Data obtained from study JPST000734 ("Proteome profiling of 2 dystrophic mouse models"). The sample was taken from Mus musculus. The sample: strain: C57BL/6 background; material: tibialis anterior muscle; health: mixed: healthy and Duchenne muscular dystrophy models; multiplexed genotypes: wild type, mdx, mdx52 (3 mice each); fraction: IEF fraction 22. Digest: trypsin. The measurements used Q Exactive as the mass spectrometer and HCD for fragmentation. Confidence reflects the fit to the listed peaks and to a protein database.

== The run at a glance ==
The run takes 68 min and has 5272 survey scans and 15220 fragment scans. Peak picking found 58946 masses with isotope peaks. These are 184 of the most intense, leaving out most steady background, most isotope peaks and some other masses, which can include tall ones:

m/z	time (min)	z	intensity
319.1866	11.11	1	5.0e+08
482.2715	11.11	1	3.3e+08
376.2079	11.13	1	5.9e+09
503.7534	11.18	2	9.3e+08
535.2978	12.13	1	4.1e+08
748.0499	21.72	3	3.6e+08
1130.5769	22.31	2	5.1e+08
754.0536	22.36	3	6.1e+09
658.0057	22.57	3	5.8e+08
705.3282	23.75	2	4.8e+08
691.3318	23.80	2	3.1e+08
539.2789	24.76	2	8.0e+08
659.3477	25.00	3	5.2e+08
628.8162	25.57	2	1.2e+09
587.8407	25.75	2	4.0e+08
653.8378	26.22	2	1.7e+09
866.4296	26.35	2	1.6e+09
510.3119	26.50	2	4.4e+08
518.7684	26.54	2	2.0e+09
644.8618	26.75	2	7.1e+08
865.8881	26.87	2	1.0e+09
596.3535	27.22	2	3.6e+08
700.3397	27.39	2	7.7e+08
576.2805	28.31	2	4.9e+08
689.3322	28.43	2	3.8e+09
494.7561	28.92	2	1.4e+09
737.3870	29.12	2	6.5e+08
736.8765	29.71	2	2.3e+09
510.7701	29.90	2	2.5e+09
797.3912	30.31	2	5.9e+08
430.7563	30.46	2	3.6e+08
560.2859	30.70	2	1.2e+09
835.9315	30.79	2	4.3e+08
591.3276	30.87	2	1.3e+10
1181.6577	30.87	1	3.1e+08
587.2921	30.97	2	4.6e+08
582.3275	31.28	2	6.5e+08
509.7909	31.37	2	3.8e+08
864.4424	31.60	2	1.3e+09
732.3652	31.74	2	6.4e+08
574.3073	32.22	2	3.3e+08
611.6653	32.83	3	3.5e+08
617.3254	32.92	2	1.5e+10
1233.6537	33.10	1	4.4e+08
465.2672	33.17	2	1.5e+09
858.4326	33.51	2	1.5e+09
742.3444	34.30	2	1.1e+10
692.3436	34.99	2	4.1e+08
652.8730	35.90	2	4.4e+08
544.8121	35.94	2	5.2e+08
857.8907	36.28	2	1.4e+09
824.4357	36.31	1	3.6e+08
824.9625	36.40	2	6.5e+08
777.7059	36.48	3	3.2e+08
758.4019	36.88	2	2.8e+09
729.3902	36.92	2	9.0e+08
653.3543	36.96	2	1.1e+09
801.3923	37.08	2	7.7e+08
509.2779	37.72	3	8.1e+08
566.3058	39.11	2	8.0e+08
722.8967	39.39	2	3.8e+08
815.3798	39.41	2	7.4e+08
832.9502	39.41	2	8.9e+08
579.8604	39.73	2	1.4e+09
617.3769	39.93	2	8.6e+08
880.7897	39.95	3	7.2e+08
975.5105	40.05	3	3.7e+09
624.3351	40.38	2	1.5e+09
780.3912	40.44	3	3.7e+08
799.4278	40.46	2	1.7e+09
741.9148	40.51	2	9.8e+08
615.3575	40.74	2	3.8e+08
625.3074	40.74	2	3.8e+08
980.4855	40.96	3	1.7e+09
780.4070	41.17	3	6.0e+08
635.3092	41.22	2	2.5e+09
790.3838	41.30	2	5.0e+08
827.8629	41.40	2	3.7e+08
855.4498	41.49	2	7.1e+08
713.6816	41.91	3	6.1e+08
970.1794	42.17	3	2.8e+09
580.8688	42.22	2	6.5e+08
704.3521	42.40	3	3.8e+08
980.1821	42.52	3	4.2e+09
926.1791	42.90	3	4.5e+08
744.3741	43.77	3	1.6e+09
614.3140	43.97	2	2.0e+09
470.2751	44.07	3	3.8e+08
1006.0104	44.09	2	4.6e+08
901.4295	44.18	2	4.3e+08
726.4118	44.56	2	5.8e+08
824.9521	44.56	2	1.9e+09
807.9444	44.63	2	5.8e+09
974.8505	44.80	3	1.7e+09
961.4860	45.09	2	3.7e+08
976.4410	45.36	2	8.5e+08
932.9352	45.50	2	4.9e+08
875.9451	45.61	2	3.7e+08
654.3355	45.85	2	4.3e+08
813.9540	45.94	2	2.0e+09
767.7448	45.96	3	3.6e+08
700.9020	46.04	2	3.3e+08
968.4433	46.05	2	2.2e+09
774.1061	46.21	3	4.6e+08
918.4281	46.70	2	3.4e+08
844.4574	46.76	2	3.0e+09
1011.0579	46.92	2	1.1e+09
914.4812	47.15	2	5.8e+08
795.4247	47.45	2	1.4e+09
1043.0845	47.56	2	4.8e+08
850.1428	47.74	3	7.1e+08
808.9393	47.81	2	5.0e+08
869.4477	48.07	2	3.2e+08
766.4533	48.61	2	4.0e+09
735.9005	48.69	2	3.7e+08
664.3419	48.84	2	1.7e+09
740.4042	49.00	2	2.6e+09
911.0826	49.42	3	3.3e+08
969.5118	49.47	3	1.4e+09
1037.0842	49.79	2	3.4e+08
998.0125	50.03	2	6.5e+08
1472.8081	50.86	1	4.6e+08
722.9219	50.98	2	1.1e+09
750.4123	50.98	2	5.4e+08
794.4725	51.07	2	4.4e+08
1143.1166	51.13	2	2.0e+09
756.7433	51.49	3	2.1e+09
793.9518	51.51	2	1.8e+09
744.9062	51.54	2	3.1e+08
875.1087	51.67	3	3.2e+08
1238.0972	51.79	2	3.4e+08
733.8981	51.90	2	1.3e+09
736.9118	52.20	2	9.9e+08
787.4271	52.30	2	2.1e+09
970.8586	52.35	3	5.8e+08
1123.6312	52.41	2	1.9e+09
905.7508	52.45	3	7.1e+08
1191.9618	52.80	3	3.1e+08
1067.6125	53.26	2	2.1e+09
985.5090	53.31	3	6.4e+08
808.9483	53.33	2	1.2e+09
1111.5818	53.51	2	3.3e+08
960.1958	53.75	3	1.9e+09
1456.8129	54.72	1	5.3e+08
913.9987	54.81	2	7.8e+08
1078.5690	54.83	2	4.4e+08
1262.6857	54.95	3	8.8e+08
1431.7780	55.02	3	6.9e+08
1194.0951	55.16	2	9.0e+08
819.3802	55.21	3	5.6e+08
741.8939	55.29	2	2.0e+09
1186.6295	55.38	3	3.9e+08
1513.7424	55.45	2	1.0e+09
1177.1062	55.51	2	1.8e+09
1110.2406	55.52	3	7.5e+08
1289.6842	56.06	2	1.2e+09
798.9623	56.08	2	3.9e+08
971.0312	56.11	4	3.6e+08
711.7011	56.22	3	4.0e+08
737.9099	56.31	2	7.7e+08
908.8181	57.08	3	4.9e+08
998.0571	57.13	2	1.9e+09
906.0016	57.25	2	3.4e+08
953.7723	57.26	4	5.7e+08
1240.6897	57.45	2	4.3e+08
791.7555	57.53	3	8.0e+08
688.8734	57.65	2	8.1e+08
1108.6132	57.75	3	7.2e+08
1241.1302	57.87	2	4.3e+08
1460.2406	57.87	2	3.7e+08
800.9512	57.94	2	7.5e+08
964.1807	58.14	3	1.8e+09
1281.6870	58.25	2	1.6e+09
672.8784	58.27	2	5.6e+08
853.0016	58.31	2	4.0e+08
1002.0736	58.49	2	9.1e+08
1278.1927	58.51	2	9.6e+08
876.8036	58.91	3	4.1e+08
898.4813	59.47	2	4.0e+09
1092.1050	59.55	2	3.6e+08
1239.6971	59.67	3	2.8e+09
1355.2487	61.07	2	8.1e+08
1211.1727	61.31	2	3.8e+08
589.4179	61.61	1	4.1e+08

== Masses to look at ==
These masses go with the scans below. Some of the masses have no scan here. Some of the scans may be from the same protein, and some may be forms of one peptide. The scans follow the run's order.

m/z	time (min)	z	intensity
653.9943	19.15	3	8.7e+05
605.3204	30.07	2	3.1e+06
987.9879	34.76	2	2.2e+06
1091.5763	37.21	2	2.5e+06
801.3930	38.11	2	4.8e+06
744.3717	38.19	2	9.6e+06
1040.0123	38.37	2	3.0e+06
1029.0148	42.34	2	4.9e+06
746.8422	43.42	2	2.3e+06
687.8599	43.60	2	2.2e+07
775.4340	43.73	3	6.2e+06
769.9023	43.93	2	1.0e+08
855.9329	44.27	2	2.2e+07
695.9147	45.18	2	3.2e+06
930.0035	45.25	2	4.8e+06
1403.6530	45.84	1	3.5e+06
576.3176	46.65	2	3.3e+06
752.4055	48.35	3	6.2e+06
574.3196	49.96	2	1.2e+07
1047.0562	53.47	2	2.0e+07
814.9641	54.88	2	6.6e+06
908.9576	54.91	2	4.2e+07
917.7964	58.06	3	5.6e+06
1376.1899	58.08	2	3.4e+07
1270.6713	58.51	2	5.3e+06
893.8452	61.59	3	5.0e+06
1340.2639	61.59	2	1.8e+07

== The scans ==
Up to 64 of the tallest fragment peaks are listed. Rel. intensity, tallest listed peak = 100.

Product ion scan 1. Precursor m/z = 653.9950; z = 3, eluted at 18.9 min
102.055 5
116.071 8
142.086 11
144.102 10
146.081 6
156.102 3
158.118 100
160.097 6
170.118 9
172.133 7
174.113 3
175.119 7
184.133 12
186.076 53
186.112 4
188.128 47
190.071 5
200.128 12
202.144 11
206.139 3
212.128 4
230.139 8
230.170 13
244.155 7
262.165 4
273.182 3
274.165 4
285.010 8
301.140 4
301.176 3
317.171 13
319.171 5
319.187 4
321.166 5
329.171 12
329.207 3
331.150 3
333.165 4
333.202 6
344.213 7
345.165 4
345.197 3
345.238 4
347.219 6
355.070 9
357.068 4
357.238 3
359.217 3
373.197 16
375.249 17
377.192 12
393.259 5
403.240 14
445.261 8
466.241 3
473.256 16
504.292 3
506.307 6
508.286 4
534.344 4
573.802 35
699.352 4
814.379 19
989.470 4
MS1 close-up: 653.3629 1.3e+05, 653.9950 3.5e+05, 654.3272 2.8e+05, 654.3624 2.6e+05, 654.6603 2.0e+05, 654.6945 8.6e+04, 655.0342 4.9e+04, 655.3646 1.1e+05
Matched peaks: [(175.119, "y1 +R"), (319.171, "y3 +GS"), (403.240, "y5(2+) +K[+229.1629]E"), (573.802, "y8(2+) +PED"), (344.213, "b1 +[+229.1629]-N"), (473.256, "b2 +E"), (699.352, "b4 +PE"), (814.379, "b5 +D"), (445.261, "a2"), (102.055, "E immonium"), (230.170, "whole tag")]
Peptide candidates:
* [+229.1629]-NEPEDPEDK[+229.1629]EGSR: 99%

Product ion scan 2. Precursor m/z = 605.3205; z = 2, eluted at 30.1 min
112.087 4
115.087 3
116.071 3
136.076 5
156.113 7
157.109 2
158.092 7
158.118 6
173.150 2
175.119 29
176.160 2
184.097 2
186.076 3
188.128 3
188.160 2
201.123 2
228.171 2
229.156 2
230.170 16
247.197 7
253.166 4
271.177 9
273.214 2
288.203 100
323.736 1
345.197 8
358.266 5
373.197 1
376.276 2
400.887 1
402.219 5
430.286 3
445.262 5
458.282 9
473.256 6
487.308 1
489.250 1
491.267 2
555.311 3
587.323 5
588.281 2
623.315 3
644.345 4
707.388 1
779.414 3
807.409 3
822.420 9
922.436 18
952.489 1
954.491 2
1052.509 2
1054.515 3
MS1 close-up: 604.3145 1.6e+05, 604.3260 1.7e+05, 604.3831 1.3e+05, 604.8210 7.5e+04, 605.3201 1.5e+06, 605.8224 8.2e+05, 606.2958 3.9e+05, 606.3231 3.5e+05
Matched peaks: [(175.119, "y1 +R"), (288.203, "y2 +L"), (623.315, "y5 +GYD"), (458.282, "b1 +[+229.1629]-K[+100.0160]"), (587.323, "b2 +E"), (644.345, "b3 +G"), (807.409, "b4 +Y"), (922.436, "b5 +D"), (157.109, "y1-H2O"), (158.092, "y1-NH3"), (271.177, "y2-NH3"), (430.286, "a1"), (779.414, "a4"), (112.087, "R-NH3 immonium"), (136.076, "Y immonium"), (230.170, "whole tag")]
Peptide candidates:
* [+229.1629]-K[+100.0160]EGYDLR: 90%

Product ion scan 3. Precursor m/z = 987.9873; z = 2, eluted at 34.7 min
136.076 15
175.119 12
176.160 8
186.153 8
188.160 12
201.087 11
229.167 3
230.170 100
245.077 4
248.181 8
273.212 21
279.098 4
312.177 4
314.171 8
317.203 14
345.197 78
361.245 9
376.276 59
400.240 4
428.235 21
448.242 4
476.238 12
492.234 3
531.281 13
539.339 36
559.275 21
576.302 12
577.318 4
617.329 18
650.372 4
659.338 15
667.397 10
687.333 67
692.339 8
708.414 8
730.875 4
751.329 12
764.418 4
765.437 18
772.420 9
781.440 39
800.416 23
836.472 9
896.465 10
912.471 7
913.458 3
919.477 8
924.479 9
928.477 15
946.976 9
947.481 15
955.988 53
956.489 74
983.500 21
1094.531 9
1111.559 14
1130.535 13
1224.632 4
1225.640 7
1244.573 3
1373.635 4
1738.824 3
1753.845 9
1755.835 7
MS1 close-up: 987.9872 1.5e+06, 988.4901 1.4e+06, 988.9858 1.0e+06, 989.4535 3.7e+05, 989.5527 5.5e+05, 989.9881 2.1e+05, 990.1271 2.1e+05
Matched peaks: [(376.276, "y1 +K[+229.1629]"), (539.339, "y2 +Y"), (667.397, "y3 +Q"), (781.440, "y4 +N"), (896.465, "y5 +D"), (983.500, "y6 +S"), (1111.559, "y7 +Q"), (1224.632, "y8 +I"), (345.197, "b1 +[+229.1629]-N[+0.9840]"), (476.238, "b2 +M"), (751.329, "b4 +M[+15.9949]Q"), (650.372, "y3-NH3"), (764.418, "y4-NH3"), (1094.531, "y7-NH3"), (559.275, "b3-CH4SO"), (687.333, "b4-CH4SO"), (800.416, "b5-CH4SO"), (928.477, "b6-CH4SO"), (1130.535, "b8-CH4SO"), (1244.573, "b9-CH4SO"), (317.203, "a1"), (448.242, "a2"), (955.988, "p-CH4SO(2+)"), (136.076, "Y immonium"), (230.170, "whole tag"), (956.489, "p-CH4SO(2+) M+1")]
Peptide candidates:
* [+229.1629]-N[+0.9840]MM[+15.9949]QIQSDNQYK[+229.1629]: 85%
* [+229.1629]-N[+0.9840]M[+15.9949]MQIQSDNQYK[+229.1629]: 10%
The site of the modification is ambiguous.

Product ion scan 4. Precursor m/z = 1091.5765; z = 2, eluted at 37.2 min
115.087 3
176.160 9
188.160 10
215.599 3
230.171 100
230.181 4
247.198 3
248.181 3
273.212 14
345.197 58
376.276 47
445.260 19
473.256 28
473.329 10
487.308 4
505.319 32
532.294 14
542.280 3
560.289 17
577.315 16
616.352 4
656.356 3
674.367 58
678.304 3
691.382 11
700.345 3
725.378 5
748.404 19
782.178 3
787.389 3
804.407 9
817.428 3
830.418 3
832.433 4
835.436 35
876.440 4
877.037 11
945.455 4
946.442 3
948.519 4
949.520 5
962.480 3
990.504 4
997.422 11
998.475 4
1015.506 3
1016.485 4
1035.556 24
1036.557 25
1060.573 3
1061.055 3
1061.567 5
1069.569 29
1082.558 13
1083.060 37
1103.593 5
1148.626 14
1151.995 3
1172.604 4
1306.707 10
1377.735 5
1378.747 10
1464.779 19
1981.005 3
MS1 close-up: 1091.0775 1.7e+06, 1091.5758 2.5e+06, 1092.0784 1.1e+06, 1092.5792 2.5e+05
Matched peaks: [(376.276, "y1 +K[+229.1629]"), (505.319, "y2 +E"), (691.382, "y4 +GE"), (748.404, "y5 +G"), (835.436, "y6 +S"), (948.519, "y7 +I"), (1035.556, "y8 +S"), (1306.707, "y11 +SAL"), (1377.735, "y12 +A"), (1464.779, "y13 +S"), (345.197, "b1 +[+229.1629]-D"), (804.407, "b5"), (962.480, "b7 +AS"), (487.308, "y2-H2O"), (616.352, "y3-H2O"), (817.428, "y6-H2O"), (700.345, "b4-NH3"), (945.455, "b7-NH3"), (1015.506, "b8-H2O"), (1016.485, "b8-NH3"), (1082.558, "p-NH3(2+)"), (230.171, "whole tag"), (949.520, "y7 M+1"), (1036.557, "y8 M+1"), (1083.060, "p-NH3(2+) M+1"), (1378.747, "y12 M+1")]
Peptide candidates:
* [+229.1629]-DQ[+0.9840]SRSASALSISGGEEK[+229.1629] at M+1: 90%

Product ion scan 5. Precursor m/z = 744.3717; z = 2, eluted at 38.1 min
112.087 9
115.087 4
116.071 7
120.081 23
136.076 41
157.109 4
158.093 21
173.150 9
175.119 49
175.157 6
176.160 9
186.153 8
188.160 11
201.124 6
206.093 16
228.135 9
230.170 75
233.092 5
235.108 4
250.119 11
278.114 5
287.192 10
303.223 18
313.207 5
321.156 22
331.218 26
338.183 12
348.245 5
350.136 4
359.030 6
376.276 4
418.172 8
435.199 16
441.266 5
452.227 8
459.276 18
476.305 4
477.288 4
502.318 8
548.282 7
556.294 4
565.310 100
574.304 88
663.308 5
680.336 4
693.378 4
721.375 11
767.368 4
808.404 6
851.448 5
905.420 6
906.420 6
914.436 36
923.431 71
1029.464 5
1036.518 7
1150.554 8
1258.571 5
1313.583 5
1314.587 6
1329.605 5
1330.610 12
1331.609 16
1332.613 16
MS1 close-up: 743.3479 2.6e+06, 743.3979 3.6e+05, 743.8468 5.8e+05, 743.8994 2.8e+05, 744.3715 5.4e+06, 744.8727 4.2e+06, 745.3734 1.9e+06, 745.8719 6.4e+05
Matched peaks: [(175.119, "y1 +R"), (338.183, "y2 +Y"), (452.227, "y3 +N"), (565.310, "y4 +I"), (680.336, "y5 +D"), (767.368, "y6 +S"), (914.436, "y7 +F"), (1029.464, "y8 +D"), (331.218, "b1 +[+229.1629]-T"), (459.276, "b2 +Q"), (574.304, "b3 +D"), (721.375, "b4 +F"), (808.404, "b5 +S"), (923.431, "b6 +D"), (1036.518, "b7 +I"), (1150.554, "b8 +N"), (157.109, "y1-H2O"), (158.093, "y1-NH3"), (321.156, "y2-NH3"), (435.199, "y3-NH3"), (548.282, "y4-NH3"), (663.308, "y5-NH3"), (441.266, "b2-H2O"), (556.294, "b3-H2O"), (905.420, "b6-H2O"), (303.223, "a1"), (693.378, "a4"), (228.135, "internal IN"), (235.108, "internal FS"), (250.119, "internal NY-CO"), (278.114, "internal NY"), (350.136, "internal DFS"), (112.087, "R-NH3 immonium"), (120.081, "F immonium"), (136.076, "Y immonium"), (230.170, "whole tag"), (906.420, "b6-H2O M+1")]
Peptide candidates:
* [+229.1629]-TQDFSDINYR: 99%

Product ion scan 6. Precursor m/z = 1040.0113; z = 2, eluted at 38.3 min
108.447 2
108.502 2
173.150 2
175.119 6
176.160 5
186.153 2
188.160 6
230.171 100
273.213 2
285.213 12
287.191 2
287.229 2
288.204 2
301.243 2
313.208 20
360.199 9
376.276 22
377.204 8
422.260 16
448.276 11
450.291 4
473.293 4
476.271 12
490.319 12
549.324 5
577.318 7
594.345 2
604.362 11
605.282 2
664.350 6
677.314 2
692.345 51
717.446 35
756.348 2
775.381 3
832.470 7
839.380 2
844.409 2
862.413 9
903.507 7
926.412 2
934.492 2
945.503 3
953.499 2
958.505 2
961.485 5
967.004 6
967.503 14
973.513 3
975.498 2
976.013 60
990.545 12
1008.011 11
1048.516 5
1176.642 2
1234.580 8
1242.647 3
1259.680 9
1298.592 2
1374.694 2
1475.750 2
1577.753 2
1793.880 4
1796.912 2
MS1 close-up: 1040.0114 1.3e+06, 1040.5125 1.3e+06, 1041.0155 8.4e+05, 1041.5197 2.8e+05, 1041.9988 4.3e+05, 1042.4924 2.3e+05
Matched peaks: [(376.276, "y1 +K[+229.1629]"), (490.319, "y2 +N"), (604.362, "y3 +N"), (717.446, "y4 +L"), (832.470, "y5 +D"), (903.507, "y6 +A"), (990.545, "y7 +S"), (1176.642, "y9 +SV"), (377.204, "b1 +[+229.1629]-M[+15.9949]"), (756.348, "b4 +YTD"), (473.293, "y2-NH3"), (973.513, "y7-NH3"), (1259.680, "y10-CH4SO"), (1475.750, "y12-CH4SO"), (476.271, "b2-CH4SO"), (577.318, "b3-CH4SO"), (692.345, "b4-CH4SO"), (839.380, "b5-CH4SO"), (926.412, "b6-CH4SO"), (1008.011, "p-CH4SO(2+)"), (230.171, "whole tag")]
Peptide candidates:
* [+229.1629]-M[+15.9949]YTDM[+15.9949]SVSADLNNK[+229.1629]: 99%

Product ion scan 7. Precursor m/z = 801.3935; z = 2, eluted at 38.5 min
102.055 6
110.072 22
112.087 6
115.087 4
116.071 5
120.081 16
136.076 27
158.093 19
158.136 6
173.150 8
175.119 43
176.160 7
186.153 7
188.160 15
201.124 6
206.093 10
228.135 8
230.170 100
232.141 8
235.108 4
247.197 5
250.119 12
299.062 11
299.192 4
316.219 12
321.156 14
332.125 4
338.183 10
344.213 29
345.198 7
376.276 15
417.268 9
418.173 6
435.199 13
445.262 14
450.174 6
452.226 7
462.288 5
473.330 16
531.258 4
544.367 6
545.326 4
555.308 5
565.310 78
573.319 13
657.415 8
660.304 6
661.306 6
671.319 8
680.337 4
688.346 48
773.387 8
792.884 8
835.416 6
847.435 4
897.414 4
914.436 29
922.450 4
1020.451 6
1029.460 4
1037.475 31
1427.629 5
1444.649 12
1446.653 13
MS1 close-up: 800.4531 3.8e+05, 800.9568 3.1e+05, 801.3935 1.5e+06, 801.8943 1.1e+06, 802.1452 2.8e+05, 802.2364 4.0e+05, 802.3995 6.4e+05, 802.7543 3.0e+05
Relative to scan 5, this peptide measures about 114.04 Da heavier. Shared peaks include that scan's y1, y2, y3, y4, y5, y7 and y8. Moved by the same mass: scan 5's b1 to 445.262 (b2 here), b2 to 573.319 (b3 here), b3 to 688.346 (b4 here), b4 to 835.416 (b5 here), b5 to 922.450 (b6 here).
Matched peaks: [(175.119, "y1 +R"), (338.183, "y2 +Y"), (452.226, "y3 +N"), (565.310, "y4 +I"), (680.337, "y5 +D"), (914.436, "y7 +FS"), (1029.460, "y8 +D"), (344.213, "b1 +[+229.1629]-N"), (445.262, "b2 +T"), (573.319, "b3 +Q"), (688.346, "b4 +D"), (835.416, "b5 +F"), (922.450, "b6 +S"), (1037.475, "b7 +D"), (158.093, "y1-NH3"), (321.156, "y2-NH3"), (435.199, "y3-NH3"), (897.414, "y7-NH3"), (555.308, "b3-H2O"), (671.319, "b4-NH3"), (1020.451, "b7-NH3"), (316.219, "a1"), (417.268, "a2"), (545.326, "a3"), (792.884, "p-NH3(2+)"), (228.135, "internal IN"), (235.108, "internal FS"), (112.087, "R-NH3 immonium"), (120.081, "F immonium"), (136.076, "Y immonium"), (230.170, "whole tag")]
Peptide candidates:
* [+229.1629]-NTQDFSDINYR: 99%

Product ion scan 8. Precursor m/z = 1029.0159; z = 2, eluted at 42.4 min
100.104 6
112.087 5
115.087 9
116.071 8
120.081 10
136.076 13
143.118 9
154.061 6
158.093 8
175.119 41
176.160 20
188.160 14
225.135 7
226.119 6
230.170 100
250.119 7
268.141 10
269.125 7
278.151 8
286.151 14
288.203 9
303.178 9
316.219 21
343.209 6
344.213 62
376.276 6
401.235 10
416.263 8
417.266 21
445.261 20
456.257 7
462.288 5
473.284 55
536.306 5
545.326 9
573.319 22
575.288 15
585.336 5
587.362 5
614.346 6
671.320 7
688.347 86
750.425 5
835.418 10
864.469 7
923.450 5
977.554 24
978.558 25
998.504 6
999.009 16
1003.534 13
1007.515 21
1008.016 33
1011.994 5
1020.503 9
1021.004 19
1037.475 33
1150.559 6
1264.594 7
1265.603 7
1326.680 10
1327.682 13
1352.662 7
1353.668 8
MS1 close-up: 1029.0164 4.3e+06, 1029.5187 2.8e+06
Relative to scan 7, this peptide measures about 455.24 Da heavier. Shared peaks include that scan's b1, b2, b3, b4, b5, b7 and y1.
Matched peaks: [(175.119, "y1 +R"), (303.178, "y2 +Q"), (416.263, "y3 +I"), (473.284, "y4 +G"), (344.213, "b1 +[+229.1629]-N"), (445.261, "b2 +T"), (573.319, "b3 +Q"), (688.347, "b4 +D"), (835.418, "b5 +F"), (1037.475, "b7 +SD"), (1150.559, "b8 +I"), (158.093, "y1-NH3"), (286.151, "y2-NH3"), (456.257, "y4-NH3"), (1003.534, "y8-NH3"), (1352.662, "y11-NH3"), (671.320, "b4-NH3"), (316.219, "a1"), (417.266, "a2"), (545.326, "a3"), (1020.503, "p-NH3(2+)"), (112.087, "R-NH3 immonium"), (120.081, "F immonium"), (136.076, "Y immonium"), (230.170, "whole tag"), (1021.004, "p-NH3(2+) M+1"), (1353.668, "y11-NH3 M+1")]
Peptide candidates:
* [+229.1629]-NTQDFSDIN[+0.9840]YRGIQR: 90%

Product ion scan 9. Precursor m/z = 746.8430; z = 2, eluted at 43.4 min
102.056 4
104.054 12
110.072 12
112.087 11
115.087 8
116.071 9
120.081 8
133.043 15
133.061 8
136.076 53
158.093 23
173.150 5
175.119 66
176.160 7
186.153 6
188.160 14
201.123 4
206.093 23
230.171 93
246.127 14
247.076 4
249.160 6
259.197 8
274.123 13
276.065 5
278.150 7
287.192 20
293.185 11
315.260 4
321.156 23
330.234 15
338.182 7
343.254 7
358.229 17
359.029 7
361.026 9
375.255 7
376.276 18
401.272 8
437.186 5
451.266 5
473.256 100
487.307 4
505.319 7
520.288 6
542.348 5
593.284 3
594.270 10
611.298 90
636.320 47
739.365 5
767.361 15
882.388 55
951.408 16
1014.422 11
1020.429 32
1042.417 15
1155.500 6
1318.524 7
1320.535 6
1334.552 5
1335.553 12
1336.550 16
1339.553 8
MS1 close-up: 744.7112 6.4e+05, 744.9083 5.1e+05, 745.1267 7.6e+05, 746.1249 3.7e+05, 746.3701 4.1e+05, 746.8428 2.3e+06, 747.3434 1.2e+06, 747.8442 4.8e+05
Matched peaks: [(175.119, "y1 +R"), (338.182, "y2 +Y"), (451.266, "y3 +L"), (611.298, "y4 +C[+57.0215]"), (1020.429, "y7 +YMD"), (287.192, "b1 +[+229.1629]-G"), (358.229, "b2 +A"), (473.256, "b3 +D"), (636.320, "b4 +Y"), (767.361, "b5 +M"), (882.388, "b6 +D"), (1042.417, "b7 +C[+57.0215]"), (1155.500, "b8 +L"), (158.093, "y1-NH3"), (321.156, "y2-NH3"), (593.284, "y4-H2O"), (594.270, "y4-NH3"), (259.197, "a1"), (330.234, "a2"), (739.365, "a5"), (1014.422, "a7"), (246.127, "internal C[+57.0215]L-CO"), (247.076, "internal MD"), (274.123, "internal C[+57.0215]L"), (276.065, "internal DC[+57.0215]"), (437.186, "internal C[+57.0215]LY"), (104.054, "M immonium"), (112.087, "R-NH3 immonium"), (133.043, "C(cam) immonium"), (136.076, "Y immonium"), (230.171, "whole tag")]
Peptide candidates:
* [+229.1629]-GADYMDC[+57.0215]LYR: 99%

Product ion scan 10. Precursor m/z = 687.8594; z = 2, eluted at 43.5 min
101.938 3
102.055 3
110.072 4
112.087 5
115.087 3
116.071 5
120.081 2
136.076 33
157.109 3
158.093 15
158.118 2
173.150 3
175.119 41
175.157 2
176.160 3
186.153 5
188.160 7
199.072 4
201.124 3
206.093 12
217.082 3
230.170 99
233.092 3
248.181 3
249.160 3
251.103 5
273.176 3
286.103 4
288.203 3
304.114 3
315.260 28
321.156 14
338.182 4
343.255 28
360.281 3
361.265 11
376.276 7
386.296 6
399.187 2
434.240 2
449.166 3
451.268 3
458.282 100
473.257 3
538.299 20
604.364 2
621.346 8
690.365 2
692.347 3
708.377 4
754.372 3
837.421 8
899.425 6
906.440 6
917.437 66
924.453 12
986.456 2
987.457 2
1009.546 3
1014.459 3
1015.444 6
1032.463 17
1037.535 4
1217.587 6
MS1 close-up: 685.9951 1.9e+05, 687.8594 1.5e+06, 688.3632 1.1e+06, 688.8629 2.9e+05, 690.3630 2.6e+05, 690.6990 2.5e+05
Matched peaks: [(175.119, "y1 +R"), (338.182, "y2 +Y"), (451.268, "y3 +L"), (538.299, "y4 +S"), (754.372, "y6 +SE"), (917.437, "y7 +Y"), (1032.463, "y8 +N[+0.9840]"), (343.255, "b1 +[+229.1629]-I"), (458.282, "b2 +N[+0.9840]"), (621.346, "b3 +Y"), (708.377, "b4 +S"), (837.421, "b5 +E"), (924.453, "b6 +S"), (1037.535, "b7 +L"), (157.109, "y1-H2O"), (158.093, "y1-NH3"), (321.156, "y2-NH3"), (434.240, "y3-NH3"), (899.425, "y7-H2O"), (1014.459, "y8-H2O"), (1015.444, "y8-NH3"), (690.365, "b4-H2O"), (906.440, "b6-H2O"), (315.260, "a1"), (1009.546, "a7"), (199.072, "internal SE-H2O"), (201.124, "internal SL"), (217.082, "internal SE"), (233.092, "internal YS-H2O"), (251.103, "internal YS"), (286.103, "internal SES-H2O"), (304.114, "internal SES"), (102.055, "E immonium"), (112.087, "R-NH3 immonium"), (136.076, "Y immonium"), (230.170, "whole tag")]
Peptide candidates:
* [+229.1629]-IN[+0.9840]YSESLYR: 99%

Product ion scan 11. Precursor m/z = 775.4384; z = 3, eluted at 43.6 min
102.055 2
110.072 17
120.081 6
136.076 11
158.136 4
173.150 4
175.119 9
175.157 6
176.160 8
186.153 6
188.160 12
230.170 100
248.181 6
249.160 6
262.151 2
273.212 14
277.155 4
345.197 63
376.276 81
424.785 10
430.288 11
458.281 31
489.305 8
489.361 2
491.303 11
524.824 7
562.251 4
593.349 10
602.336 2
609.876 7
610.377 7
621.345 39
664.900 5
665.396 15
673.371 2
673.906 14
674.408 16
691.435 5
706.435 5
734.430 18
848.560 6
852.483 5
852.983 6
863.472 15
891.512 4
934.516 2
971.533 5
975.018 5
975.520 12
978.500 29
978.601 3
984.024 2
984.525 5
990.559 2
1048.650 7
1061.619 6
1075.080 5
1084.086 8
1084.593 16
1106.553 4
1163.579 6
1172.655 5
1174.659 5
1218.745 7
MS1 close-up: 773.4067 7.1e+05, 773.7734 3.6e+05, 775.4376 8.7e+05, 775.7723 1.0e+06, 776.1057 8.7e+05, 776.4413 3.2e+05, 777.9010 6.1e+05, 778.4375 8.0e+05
Matched peaks: [(376.276, "y1 +K[+229.1629]"), (491.303, "y2 +D"), (848.560, "y3 +K[+229.1629]"), (424.785, "y3(2+)"), (489.305, "y4(2+) +E"), (1048.650, "y5 +A"), (524.824, "y5(2+)"), (1218.745, "y7 +GL"), (609.876, "y7(2+)"), (673.906, "y8(2+) +Q"), (852.483, "y11(2+) +LED"), (990.559, "y13(2+) +LY"), (345.197, "b1 +[+229.1629]-D"), (458.281, "b2 +L"), (621.345, "b3 +Y"), (734.430, "b4 +L"), (863.472, "b5 +E"), (978.500, "b6 +D"), (1106.553, "b7 +Q"), (1163.579, "b8 +G"), (975.018, "b13(2+)"), (664.900, "y8-H2O(2+)"), (665.396, "y8-NH3(2+)"), (430.288, "a2"), (593.349, "a3"), (706.435, "a4"), (249.160, "internal LY-CO"), (277.155, "internal LY"), (602.336, "internal EK[+229.1629]D"), (673.371, "internal AEK[+229.1629]D"), (102.055, "E immonium"), (136.076, "Y immonium"), (230.170, "whole tag"), (610.377, "y7(2+) M+1"), (674.408, "y8(2+) M+1"), (852.983, "y11(2+) M+1")]
Peptide candidates:
* [+229.1629]-DLYLEDQGLAEK[+229.1629]DK[+229.1629]: 99%

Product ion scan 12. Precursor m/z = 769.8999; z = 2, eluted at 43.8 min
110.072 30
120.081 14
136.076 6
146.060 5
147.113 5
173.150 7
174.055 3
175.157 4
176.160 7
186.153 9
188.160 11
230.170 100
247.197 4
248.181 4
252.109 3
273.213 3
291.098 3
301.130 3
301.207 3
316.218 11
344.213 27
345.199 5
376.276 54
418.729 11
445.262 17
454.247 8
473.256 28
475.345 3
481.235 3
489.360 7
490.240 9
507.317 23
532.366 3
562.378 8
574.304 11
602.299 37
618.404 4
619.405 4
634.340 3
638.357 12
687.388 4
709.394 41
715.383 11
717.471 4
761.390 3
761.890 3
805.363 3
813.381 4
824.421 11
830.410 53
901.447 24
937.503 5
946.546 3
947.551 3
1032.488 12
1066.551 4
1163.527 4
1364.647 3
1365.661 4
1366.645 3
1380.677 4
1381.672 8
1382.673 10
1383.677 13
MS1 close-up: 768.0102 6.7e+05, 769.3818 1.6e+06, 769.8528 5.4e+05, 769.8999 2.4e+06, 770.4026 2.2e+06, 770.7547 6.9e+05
Matched peaks: [(376.276, "y1 +K[+229.1629]"), (507.317, "y2 +M"), (638.357, "y3 +M"), (709.394, "y4 +A"), (824.421, "y5 +D"), (937.503, "y6 +L"), (1066.551, "y7 +E"), (344.213, "b1 +[+229.1629]-N"), (473.256, "b2 +E"), (602.299, "b3 +E"), (715.383, "b4 +L"), (830.410, "b5 +D"), (901.447, "b6 +A"), (1032.488, "b7 +M"), (1163.527, "b8 +M"), (813.381, "b5-NH3"), (316.218, "a1"), (445.262, "a2"), (574.304, "a3"), (687.388, "a4"), (761.390, "p-NH3(2+)"), (230.170, "whole tag"), (761.890, "p-NH3(2+) M+1")]
Peptide candidates:
* [+229.1629]-NEELDAMMK[+229.1629]: 99%

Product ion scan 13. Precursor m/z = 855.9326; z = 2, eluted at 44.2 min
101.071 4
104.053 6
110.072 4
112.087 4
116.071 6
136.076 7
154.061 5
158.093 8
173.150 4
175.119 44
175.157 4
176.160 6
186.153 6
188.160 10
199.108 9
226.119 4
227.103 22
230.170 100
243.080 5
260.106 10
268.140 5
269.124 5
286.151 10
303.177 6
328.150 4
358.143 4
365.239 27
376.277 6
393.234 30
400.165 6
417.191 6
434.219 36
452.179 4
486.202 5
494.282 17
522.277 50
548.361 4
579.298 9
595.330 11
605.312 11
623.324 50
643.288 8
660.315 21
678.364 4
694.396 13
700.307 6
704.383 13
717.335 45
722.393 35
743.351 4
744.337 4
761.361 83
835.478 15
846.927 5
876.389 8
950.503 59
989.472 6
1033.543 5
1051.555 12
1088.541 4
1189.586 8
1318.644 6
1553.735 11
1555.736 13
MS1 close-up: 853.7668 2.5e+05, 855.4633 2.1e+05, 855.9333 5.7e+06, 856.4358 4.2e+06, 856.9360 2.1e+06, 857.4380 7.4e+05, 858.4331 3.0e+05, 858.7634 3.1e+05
Matched peaks: [(175.119, "y1 +R"), (303.177, "y2 +Q"), (434.219, "y3 +M"), (660.315, "y5 +PE"), (761.361, "y6 +T"), (876.389, "y7 +D"), (989.472, "y8 +L"), (1088.541, "y9 +V"), (1189.586, "y10 +T"), (1318.644, "y11 +E"), (393.234, "b1 +[+229.1629]-Y"), (522.277, "b2 +E"), (623.324, "b3 +T"), (722.393, "b4 +V"), (835.478, "b5 +L"), (950.503, "b6 +D"), (1051.555, "b7 +T"), (158.093, "y1-NH3"), (286.151, "y2-NH3"), (417.191, "y3-NH3"), (643.288, "y5-NH3"), (743.351, "y6-H2O"), (744.337, "y6-NH3"), (605.312, "b3-H2O"), (704.383, "b4-H2O"), (1033.543, "b7-H2O"), (365.239, "a1"), (494.282, "a2"), (595.330, "a3"), (694.396, "a4"), (846.927, "p-H2O(2+)"), (199.108, "internal TP"), (227.103, "internal PE"), (260.106, "internal MQ"), (328.150, "internal TPE"), (358.143, "internal PEM"), (486.202, "internal PEMQ"), (101.071, "Q immonium"), (104.053, "M immonium"), (112.087, "R-NH3 immonium"), (136.076, "Y immonium"), (230.170, "whole tag")]
Peptide candidates:
* [+229.1629]-YETVLDTPEMQR: 99%

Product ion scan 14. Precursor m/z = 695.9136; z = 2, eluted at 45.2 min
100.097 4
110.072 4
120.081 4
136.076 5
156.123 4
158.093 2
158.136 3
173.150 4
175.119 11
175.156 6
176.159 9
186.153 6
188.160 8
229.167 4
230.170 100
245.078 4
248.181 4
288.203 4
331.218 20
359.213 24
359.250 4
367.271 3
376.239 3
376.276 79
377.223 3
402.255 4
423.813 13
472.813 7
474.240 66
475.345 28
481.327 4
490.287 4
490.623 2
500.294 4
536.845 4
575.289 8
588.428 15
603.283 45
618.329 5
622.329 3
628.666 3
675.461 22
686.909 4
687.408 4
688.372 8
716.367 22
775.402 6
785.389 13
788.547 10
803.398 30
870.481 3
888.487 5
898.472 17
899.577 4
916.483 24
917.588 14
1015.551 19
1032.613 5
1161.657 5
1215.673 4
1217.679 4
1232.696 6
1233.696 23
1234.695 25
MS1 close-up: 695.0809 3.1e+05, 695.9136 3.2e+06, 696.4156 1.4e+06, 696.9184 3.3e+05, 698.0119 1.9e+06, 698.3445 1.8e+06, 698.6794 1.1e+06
Matched peaks: [(376.276, "y1 +K[+229.1629]"), (475.345, "y2 +V"), (588.428, "y3 +L"), (675.461, "y4 +S"), (788.547, "y5 +L"), (917.588, "y6 +E"), (1032.613, "y7 +D"), (359.213, "b1 +[+229.1629]-E"), (474.240, "b2 +D"), (603.283, "b3 +E"), (716.367, "b4 +L"), (803.398, "b5 +S"), (916.483, "b6 +L"), (1015.551, "b7 +V"), (359.250, "y1-NH3"), (899.577, "y6-H2O"), (785.389, "b5-H2O"), (898.472, "b6-H2O"), (331.218, "a1"), (575.289, "a3"), (688.372, "a4"), (775.402, "a5"), (888.487, "a6"), (686.909, "p-H2O(2+)"), (245.078, "internal DE"), (230.170, "whole tag"), (687.408, "p-H2O(2+) M+1")]
Peptide candidates:
* [+229.1629]-EDELSLVK[+229.1629]: 99%

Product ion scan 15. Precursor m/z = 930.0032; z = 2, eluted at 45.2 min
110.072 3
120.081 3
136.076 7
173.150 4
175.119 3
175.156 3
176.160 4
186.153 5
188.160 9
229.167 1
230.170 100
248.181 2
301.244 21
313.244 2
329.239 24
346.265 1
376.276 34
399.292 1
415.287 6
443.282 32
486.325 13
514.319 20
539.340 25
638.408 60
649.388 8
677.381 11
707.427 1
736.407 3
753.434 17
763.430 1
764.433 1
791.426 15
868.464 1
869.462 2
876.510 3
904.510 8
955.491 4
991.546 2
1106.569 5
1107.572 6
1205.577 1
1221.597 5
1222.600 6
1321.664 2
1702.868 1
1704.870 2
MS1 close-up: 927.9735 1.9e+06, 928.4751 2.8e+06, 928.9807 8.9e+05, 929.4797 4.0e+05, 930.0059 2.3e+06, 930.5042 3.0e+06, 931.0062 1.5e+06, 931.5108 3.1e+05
Matched peaks: [(376.276, "y1 +K[+229.1629]"), (539.340, "y2 +Y"), (638.408, "y3 +V"), (753.434, "y4 +N[+0.9840]"), (868.464, "y5 +D"), (955.491, "y6 +S"), (329.239, "b1 +[+229.1629]-V"), (443.282, "b2 +N"), (514.319, "b3 +A"), (677.381, "b4 +Y"), (791.426, "b5 +N"), (904.510, "b6 +L"), (991.546, "b7 +S"), (1106.569, "b8 +D"), (1221.597, "b9 +N[+0.9840]"), (736.407, "y4-NH3"), (301.244, "a1"), (415.287, "a2"), (486.325, "a3"), (649.388, "a4"), (763.430, "a5"), (876.510, "a6"), (136.076, "Y immonium"), (230.170, "whole tag"), (1107.572, "b8 M+1"), (1222.600, "b9 M+1")]
Peptide candidates:
* [+229.1629]-VNAYNLSDN[+0.9840]VYK[+229.1629]: 99%

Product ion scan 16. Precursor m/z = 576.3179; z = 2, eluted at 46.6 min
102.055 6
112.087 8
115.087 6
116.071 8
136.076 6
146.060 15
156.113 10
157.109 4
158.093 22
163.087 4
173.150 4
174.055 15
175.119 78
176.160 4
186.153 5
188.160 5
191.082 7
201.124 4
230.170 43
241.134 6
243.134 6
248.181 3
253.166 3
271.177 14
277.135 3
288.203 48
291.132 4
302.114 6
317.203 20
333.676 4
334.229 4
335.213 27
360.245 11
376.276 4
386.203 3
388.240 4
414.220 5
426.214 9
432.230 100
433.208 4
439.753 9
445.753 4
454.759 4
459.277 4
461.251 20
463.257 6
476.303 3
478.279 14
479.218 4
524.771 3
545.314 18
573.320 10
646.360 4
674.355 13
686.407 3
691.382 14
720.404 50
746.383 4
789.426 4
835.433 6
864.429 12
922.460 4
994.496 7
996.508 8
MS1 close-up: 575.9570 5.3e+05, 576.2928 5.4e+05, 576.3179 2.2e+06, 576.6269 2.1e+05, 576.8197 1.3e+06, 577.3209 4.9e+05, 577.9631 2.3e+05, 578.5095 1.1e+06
Matched peaks: [(175.119, "y1 +R"), (288.203, "y2 +L"), (478.279, "y3 +W[+3.9949]"), (720.404, "y5 +LE"), (835.433, "y6 +D"), (317.203, "b1 +[+229.1629]-S"), (432.230, "b2 +D"), (545.314, "b3 +L"), (674.355, "b4 +E"), (864.429, "b5 +W[+3.9949]"), (157.109, "y1-H2O"), (158.093, "y1-NH3"), (271.177, "y2-NH3"), (461.251, "y3-NH3"), (414.220, "b2-H2O"), (646.360, "a4"), (243.134, "internal LE"), (433.208, "internal LEW[+3.9949]"), (102.055, "E immonium"), (112.087, "R-NH3 immonium"), (230.170, "whole tag")]
Peptide candidates:
* [+229.1629]-SDLEW[+3.9949]LR: 90%

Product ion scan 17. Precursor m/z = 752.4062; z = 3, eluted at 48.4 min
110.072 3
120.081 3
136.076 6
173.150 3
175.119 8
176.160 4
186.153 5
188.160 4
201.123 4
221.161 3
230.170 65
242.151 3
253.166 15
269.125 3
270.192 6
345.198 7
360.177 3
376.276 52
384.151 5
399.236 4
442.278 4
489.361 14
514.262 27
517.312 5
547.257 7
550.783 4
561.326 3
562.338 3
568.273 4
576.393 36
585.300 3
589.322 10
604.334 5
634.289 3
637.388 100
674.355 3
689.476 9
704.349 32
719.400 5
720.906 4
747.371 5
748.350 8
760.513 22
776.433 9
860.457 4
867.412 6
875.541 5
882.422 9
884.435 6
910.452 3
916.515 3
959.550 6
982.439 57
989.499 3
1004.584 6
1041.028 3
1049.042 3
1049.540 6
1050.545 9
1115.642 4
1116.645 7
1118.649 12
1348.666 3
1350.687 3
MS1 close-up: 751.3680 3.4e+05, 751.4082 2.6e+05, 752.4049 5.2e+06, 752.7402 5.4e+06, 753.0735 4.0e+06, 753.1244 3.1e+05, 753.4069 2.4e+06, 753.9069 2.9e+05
Matched peaks: [(376.276, "y1 +K[+229.1629]"), (489.361, "y2 +I"), (576.393, "y3 +S"), (689.476, "y4 +I"), (760.513, "y5 +A"), (875.541, "y6 +D"), (1004.584, "y7 +E"), (637.388, "y9(2+) +LR"), (776.433, "y11(2+) +YD"), (589.322, "b2 +[+229.1629]-MK[+100.0160]"), (704.349, "b3 +D"), (867.412, "b4 +Y"), (982.439, "b5 +D"), (748.350, "b9(2+)"), (561.326, "a2"), (201.123, "internal IS"), (270.192, "internal LR"), (399.236, "internal LRE"), (514.262, "internal DLRE"), (136.076, "Y immonium"), (230.170, "whole tag")]
Peptide candidates:
* [+229.1629]-MK[+100.0160]DYDLREDAISIK[+229.1629]: 90%

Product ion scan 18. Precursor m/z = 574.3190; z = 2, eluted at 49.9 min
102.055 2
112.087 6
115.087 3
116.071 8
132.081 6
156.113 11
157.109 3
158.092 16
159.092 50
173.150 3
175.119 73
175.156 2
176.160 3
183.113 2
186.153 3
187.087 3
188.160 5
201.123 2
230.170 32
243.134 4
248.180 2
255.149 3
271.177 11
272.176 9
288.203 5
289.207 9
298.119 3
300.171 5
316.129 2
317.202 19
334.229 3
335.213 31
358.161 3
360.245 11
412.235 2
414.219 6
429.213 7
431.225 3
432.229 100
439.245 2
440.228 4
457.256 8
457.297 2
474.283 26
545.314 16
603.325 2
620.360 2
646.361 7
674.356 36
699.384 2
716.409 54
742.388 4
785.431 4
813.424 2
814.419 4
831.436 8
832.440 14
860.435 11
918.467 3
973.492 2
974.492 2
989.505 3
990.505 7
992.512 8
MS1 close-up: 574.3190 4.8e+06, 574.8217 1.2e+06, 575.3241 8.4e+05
Against scan 16, the neutral mass is about 4.00 Da lighter. Recurring here: scan 16's b1, b2, b3, b4, y1 and y2. Shifted by that mass: that scan's b5 to 860.435, y3 to 474.283, y5 to 716.409, y6 to 831.436.
Matched peaks: [(175.119, "y1 +R"), (288.203, "y2 +L"), (474.283, "y3 +W"), (603.325, "y4 +E"), (716.409, "y5 +L"), (831.436, "y6 +D"), (317.202, "b1 +[+229.1629]-S"), (432.229, "b2 +D"), (545.314, "b3 +L"), (674.356, "b4 +E"), (860.435, "b5 +W"), (157.109, "y1-H2O"), (158.092, "y1-NH3"), (271.177, "y2-NH3"), (457.256, "y3-NH3"), (699.384, "y5-NH3"), (813.424, "y6-H2O"), (414.219, "b2-H2O"), (289.207, "a1"), (646.361, "a4"), (832.440, "a5"), (243.134, "internal LE"), (272.176, "internal WL-CO"), (298.119, "internal EW-H2O"), (300.171, "internal WL"), (316.129, "internal EW"), (358.161, "internal DLE"), (429.213, "internal LEW"), (102.055, "E immonium"), (112.087, "R-NH3 immonium"), (159.092, "W immonium"), (230.170, "whole tag")]
Peptide candidates:
* [+229.1629]-SDLEWLR: 99%

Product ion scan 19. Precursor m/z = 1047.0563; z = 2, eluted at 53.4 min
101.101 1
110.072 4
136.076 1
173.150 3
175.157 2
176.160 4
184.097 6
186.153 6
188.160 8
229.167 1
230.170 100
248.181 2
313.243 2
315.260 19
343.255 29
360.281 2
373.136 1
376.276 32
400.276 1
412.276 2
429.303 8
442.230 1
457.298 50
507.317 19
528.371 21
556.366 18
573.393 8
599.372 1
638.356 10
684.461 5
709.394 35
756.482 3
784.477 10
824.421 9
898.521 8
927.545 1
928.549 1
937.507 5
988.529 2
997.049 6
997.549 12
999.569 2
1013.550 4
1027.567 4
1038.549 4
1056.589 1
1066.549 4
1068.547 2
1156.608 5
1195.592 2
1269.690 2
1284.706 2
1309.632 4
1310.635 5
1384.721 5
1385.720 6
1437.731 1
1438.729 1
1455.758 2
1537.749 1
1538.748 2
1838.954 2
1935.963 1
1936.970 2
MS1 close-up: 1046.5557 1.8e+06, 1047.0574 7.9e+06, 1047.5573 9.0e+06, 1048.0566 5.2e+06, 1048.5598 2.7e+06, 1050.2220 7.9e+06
Compared with scan 12, the neutral mass is about 554.31 Da heavier. Recurring here: scan 12's y1, y2, y3, y4, y5, y6 and y7. Moved by the same mass: that scan's b1 to 898.521 (b5 here), b2 to 1027.567 (b6 here), b3 to 1156.608 (b7 here), b4 to 1269.690 (b8 here), b5 to 1384.721 (b9 here).
Matched peaks: [(376.276, "y1 +K[+229.1629]"), (507.317, "y2 +M"), (638.356, "y3 +M"), (709.394, "y4 +A"), (824.421, "y5 +D"), (937.507, "y6 +L"), (1066.549, "y7 +E"), (1195.592, "y8 +E"), (1309.632, "y9 +N"), (1537.749, "y10 +K[+100.0160]"), (343.255, "b1 +[+229.1629]-L"), (457.298, "b2 +N"), (556.366, "b3 +V"), (784.477, "b4 +K[+100.0160]"), (898.521, "b5 +N"), (1027.567, "b6 +E"), (1156.608, "b7 +E"), (1269.690, "b8 +L"), (1384.721, "b9 +D"), (1455.758, "b10 +A"), (1437.731, "b10-H2O"), (1438.729, "b10-NH3"), (315.260, "a1"), (429.303, "a2"), (528.371, "a3"), (756.482, "a4"), (999.569, "a6"), (1038.549, "p-NH3(2+)"), (373.136, "internal NEE"), (442.230, "internal NVK[+100.0160]"), (230.170, "whole tag"), (1310.635, "y9 M+1"), (1385.720, "b9 M+1"), (1538.748, "y10 M+1")]
Peptide candidates:
* [+229.1629]-LNVK[+100.0160]NEELDAMMK[+229.1629]: 90%

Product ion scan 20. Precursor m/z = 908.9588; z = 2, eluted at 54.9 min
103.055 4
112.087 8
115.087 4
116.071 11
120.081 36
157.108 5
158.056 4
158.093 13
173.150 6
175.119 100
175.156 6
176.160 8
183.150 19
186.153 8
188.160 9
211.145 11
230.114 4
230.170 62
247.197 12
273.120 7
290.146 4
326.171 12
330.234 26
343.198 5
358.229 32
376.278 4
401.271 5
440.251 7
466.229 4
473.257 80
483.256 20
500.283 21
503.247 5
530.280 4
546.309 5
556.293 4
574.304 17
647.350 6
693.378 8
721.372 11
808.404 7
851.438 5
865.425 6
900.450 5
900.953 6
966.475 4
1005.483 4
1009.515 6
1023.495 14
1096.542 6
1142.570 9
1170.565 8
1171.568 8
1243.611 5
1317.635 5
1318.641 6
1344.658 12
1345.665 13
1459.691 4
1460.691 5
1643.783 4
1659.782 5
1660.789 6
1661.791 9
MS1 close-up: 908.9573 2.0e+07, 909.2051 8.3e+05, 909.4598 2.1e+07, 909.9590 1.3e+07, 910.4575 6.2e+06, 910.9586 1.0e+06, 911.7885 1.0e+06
Matched peaks: [(175.119, "y1 +R"), (290.146, "y2 +D"), (500.283, "y4 +PL"), (647.350, "y5 +F"), (851.438, "y7 +GF"), (1009.515, "y9 +GT"), (1096.542, "y10 +S"), (1243.611, "y11 +F"), (1344.658, "y12 +T"), (1459.691, "y13 +D"), (358.229, "b1 +[+229.1629]-Q"), (473.257, "b2 +D"), (574.304, "b3 +T"), (721.372, "b4 +F"), (808.404, "b5 +S"), (865.425, "b6 +G"), (966.475, "b7 +T"), (1023.495, "b8 +G"), (1170.565, "b9 +F"), (1317.635, "b10 +F"), (157.108, "y1-H2O"), (158.093, "y1-NH3"), (273.120, "y2-NH3"), (483.256, "y4-NH3"), (556.293, "b3-H2O"), (1005.483, "b8-H2O"), (330.234, "a1"), (546.309, "a3"), (693.378, "a4"), (1142.570, "a9"), (900.450, "p-NH3(2+)"), (183.150, "internal PL-CO"), (211.145, "internal PL"), (326.171, "internal PLD"), (112.087, "R-NH3 immonium"), (120.081, "F immonium"), (230.170, "whole tag"), (900.953, "p-NH3(2+) M+1"), (1171.568, "b9 M+1"), (1318.641, "b10 M+1"), (1345.665, "y12 M+1"), (1460.691, "y13 M+1")]
Peptide candidates:
* [+229.1629]-QDTFSGTGFFPLDR: 99%

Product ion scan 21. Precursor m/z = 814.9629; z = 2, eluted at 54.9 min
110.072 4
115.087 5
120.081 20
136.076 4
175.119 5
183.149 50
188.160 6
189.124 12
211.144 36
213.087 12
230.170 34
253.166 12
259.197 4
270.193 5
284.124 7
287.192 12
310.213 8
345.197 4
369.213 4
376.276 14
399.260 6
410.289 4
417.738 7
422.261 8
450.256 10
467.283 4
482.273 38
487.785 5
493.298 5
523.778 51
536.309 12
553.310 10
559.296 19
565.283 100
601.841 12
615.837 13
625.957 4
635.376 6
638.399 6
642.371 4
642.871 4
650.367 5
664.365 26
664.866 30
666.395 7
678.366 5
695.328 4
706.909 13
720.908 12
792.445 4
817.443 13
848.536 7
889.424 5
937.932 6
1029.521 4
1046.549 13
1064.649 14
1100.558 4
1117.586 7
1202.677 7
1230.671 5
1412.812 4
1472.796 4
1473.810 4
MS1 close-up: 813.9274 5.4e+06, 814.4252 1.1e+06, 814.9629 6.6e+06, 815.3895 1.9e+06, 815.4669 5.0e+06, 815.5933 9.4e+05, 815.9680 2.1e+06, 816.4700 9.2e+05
Matched peaks: [(189.124, "y2 +VA"), (399.260, "y4 +PI"), (1064.649, "y10"), (287.192, "b1 +[+229.1629]-G"), (450.256, "b2 +Y"), (565.283, "b3 +D"), (678.366, "b4 +L"), (1046.549, "b7 +RPD"), (523.778, "b7(2+)"), (1117.586, "b8 +A"), (559.296, "b8(2+)"), (1230.671, "b9 +I"), (615.837, "b9(2+)"), (664.365, "b10(2+) +P"), (720.908, "b11(2+) +I"), (467.283, "y9-H2O(2+)"), (817.443, "b5-NH3"), (1029.521, "b7-NH3"), (1100.558, "b8-NH3"), (259.197, "a1"), (422.261, "a2"), (650.367, "a4"), (1202.677, "a9"), (183.149, "internal IP-CO"), (211.144, "internal IP"), (213.087, "internal PD"), (270.193, "internal LR"), (284.124, "internal PDA"), (310.213, "internal PIV"), (482.273, "internal DLRP"), (136.076, "Y immonium"), (230.170, "whole tag"), (664.866, "b10(2+) M+1")]
Peptide candidates:
* [+229.1629]-GYDLRPDAIPIVA: 99%

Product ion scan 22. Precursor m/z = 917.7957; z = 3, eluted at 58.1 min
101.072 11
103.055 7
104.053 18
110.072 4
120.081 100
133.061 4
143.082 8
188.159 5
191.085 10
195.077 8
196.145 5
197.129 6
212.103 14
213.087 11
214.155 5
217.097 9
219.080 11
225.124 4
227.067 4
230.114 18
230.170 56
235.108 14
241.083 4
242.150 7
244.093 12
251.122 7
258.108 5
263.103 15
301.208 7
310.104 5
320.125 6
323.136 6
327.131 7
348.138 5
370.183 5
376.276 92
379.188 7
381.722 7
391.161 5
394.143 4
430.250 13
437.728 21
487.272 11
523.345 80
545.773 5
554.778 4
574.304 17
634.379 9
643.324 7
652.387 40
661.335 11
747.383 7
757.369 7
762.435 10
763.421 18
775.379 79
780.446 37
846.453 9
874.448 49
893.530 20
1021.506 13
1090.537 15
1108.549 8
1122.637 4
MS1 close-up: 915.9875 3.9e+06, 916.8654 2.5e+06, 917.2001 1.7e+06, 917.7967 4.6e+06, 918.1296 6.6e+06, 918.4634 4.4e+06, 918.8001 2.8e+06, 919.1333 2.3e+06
Matched peaks: [(376.276, "y1 +K[+229.1629]"), (523.345, "y2 +F"), (652.387, "y3 +E"), (780.446, "y4 +Q"), (893.530, "y5 +I"), (1122.637, "y7 +TQ"), (301.208, "b1 +[+229.1629]-A"), (430.250, "b2 +E"), (487.272, "b3 +G"), (574.304, "b4 +S"), (661.335, "b5 +S"), (775.379, "b6 +N"), (874.448, "b7 +V"), (1108.549, "b9 +FS"), (634.379, "y3-H2O"), (762.435, "y4-H2O"), (763.421, "y4-NH3"), (381.722, "y4-H2O(2+)"), (643.324, "b5-H2O"), (757.369, "b6-H2O"), (1090.537, "b9-H2O"), (747.383, "a6"), (846.453, "a7"), (191.085, "internal SM-CO"), (212.103, "internal QT-H2O"), (214.155, "internal QI-CO"), (217.097, "internal FS-H2O"), (219.080, "internal SM"), (230.114, "internal QT"), (235.108, "internal FS"), (242.150, "internal QI"), (244.093, "internal DQ"), (258.108, "internal QE"), (263.103, "internal FD"), (391.161, "internal FDQ"), (394.143, "internal MFD"), (101.072, "Q immonium"), (104.053, "M immonium"), (120.081, "F immonium"), (230.170, "whole tag")]
Peptide candidates:
* [+229.1629]-AEGSSNVFSMFDQTQIQEFK[+229.1629]: 99%

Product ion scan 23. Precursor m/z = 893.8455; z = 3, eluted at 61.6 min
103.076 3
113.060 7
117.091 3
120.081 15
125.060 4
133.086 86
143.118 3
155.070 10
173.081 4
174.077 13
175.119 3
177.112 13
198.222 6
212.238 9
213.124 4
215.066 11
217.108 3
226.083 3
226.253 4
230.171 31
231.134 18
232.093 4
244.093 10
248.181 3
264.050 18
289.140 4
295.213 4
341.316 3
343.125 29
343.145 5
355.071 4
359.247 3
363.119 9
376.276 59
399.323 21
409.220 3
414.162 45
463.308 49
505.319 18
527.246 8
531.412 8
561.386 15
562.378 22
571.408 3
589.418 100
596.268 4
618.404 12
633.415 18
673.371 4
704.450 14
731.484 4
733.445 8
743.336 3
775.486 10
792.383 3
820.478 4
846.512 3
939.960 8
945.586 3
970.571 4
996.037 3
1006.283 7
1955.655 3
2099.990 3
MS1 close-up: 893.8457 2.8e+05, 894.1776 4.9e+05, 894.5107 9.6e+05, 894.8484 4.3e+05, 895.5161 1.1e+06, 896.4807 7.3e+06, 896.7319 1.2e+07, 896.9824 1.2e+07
Matched peaks: [(376.276, "y1 +K[+229.1629]"), (463.308, "y2 +S"), (562.378, "y3 +V"), (633.415, "y4 +A"), (704.450, "y5 +A"), (775.486, "y6 +A"), (945.586, "y8 +GI"), (215.066, "b2 +[+42.0106]-GD"), (343.125, "b3 +Q"), (414.162, "b4 +A"), (527.246, "b5 +L"), (359.247, "y1-NH3"), (596.268, "b6-H2O"), (743.336, "b7-H2O"), (733.445, "internal FLK[+229.1629]D"), (120.081, "F immonium"), (230.171, "whole tag")]
Peptide candidates:
* [+42.0106]-GDQALSFLK[+229.1629]DFLAGGIAAAVSK[+229.1629]: 99%

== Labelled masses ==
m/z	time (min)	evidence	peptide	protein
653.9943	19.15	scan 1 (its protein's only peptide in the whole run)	[+229.1629]-NEPEDPEDK[+229.1629]EGSR	Zmynd8 (rests on one peptide)
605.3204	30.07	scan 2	[+229.1629]-K[+100.0160]EGYDLR	Neb
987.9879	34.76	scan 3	[+229.1629]-N[+0.9840]MM[+15.9949]QIQSDNQYK[+229.1629] (site uncertain)	Neb
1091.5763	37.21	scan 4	[+229.1629]-DQ[+0.9840]SRSASALSISGGEEK[+229.1629] at M+1	Neb
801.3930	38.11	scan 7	[+229.1629]-NTQDFSDINYR	Neb
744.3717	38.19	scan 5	[+229.1629]-TQDFSDINYR	Neb
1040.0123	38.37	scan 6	[+229.1629]-M[+15.9949]YTDM[+15.9949]SVSADLNNK[+229.1629]	Cul2
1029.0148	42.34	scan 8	[+229.1629]-NTQDFSDIN[+0.9840]YRGIQR	Neb
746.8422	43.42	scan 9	[+229.1629]-GADYMDC[+57.0215]LYR	Cul2
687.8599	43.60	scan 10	[+229.1629]-IN[+0.9840]YSESLYR	Neb
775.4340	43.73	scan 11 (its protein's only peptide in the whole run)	[+229.1629]-DLYLEDQGLAEK[+229.1629]DK[+229.1629]	Map1a (rests on one peptide)
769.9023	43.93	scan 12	[+229.1629]-NEELDAMMK[+229.1629]	Myl11
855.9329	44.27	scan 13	[+229.1629]-YETVLDTPEMQR	Neb
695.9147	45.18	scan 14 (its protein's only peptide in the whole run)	[+229.1629]-EDELSLVK[+229.1629]	Nck2 (rests on one peptide)
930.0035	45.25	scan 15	[+229.1629]-VNAYNLSDN[+0.9840]VYK[+229.1629]	Neb
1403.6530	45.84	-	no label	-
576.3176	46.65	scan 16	[+229.1629]-SDLEW[+3.9949]LR	Neb
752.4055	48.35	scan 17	[+229.1629]-MK[+100.0160]DYDLREDAISIK[+229.1629]	Neb
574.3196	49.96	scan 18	[+229.1629]-SDLEWLR	Neb
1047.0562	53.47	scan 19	[+229.1629]-LNVK[+100.0160]NEELDAMMK[+229.1629]	Myl11
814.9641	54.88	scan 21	[+229.1629]-GYDLRPDAIPIVA	Neb
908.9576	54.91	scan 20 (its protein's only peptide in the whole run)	[+229.1629]-QDTFSGTGFFPLDR	Usp15 (rests on one peptide)
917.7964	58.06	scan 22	[+229.1629]-AEGSSNVFSMFDQTQIQEFK[+229.1629]	Myl11
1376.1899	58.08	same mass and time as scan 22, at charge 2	[+229.1629]-AEGSSNVFSMFDQTQIQEFK[+229.1629]	Myl11
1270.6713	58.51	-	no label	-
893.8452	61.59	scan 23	[+42.0106]-GDQALSFLK[+229.1629]DFLAGGIAAAVSK[+229.1629]	Slc25a4
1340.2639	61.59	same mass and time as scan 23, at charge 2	[+42.0106]-GDQALSFLK[+229.1629]DFLAGGIAAAVSK[+229.1629]	Slc25a4

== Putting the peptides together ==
- Scans 2, 3, 4, 5, 7, 8, 10, 13, 15, 16, 17, 18 and 21: 12 peptides of Nebulin (Neb, A0A571BF58). These scans cover residues 546-557, 1546-1558, 1909-1920, 2409-2415, 3475-3483, 3491-3497, 3977-3990, 6854-6865, 7316-7330 and 7388-7404 of its 7523 residues.
- Scans 6 and 9: 2 peptides of Cullin-2 (Cul2, Q9D4H8). These scans cover residues 97-106 and 476-489 of its 745 residues.
- Scans 12, 19 and 22: 3 peptides of Myosin regulatory light chain 11 (Myl11, P97457). These scans cover residues 12-31 and 60-72 of its 169 residues.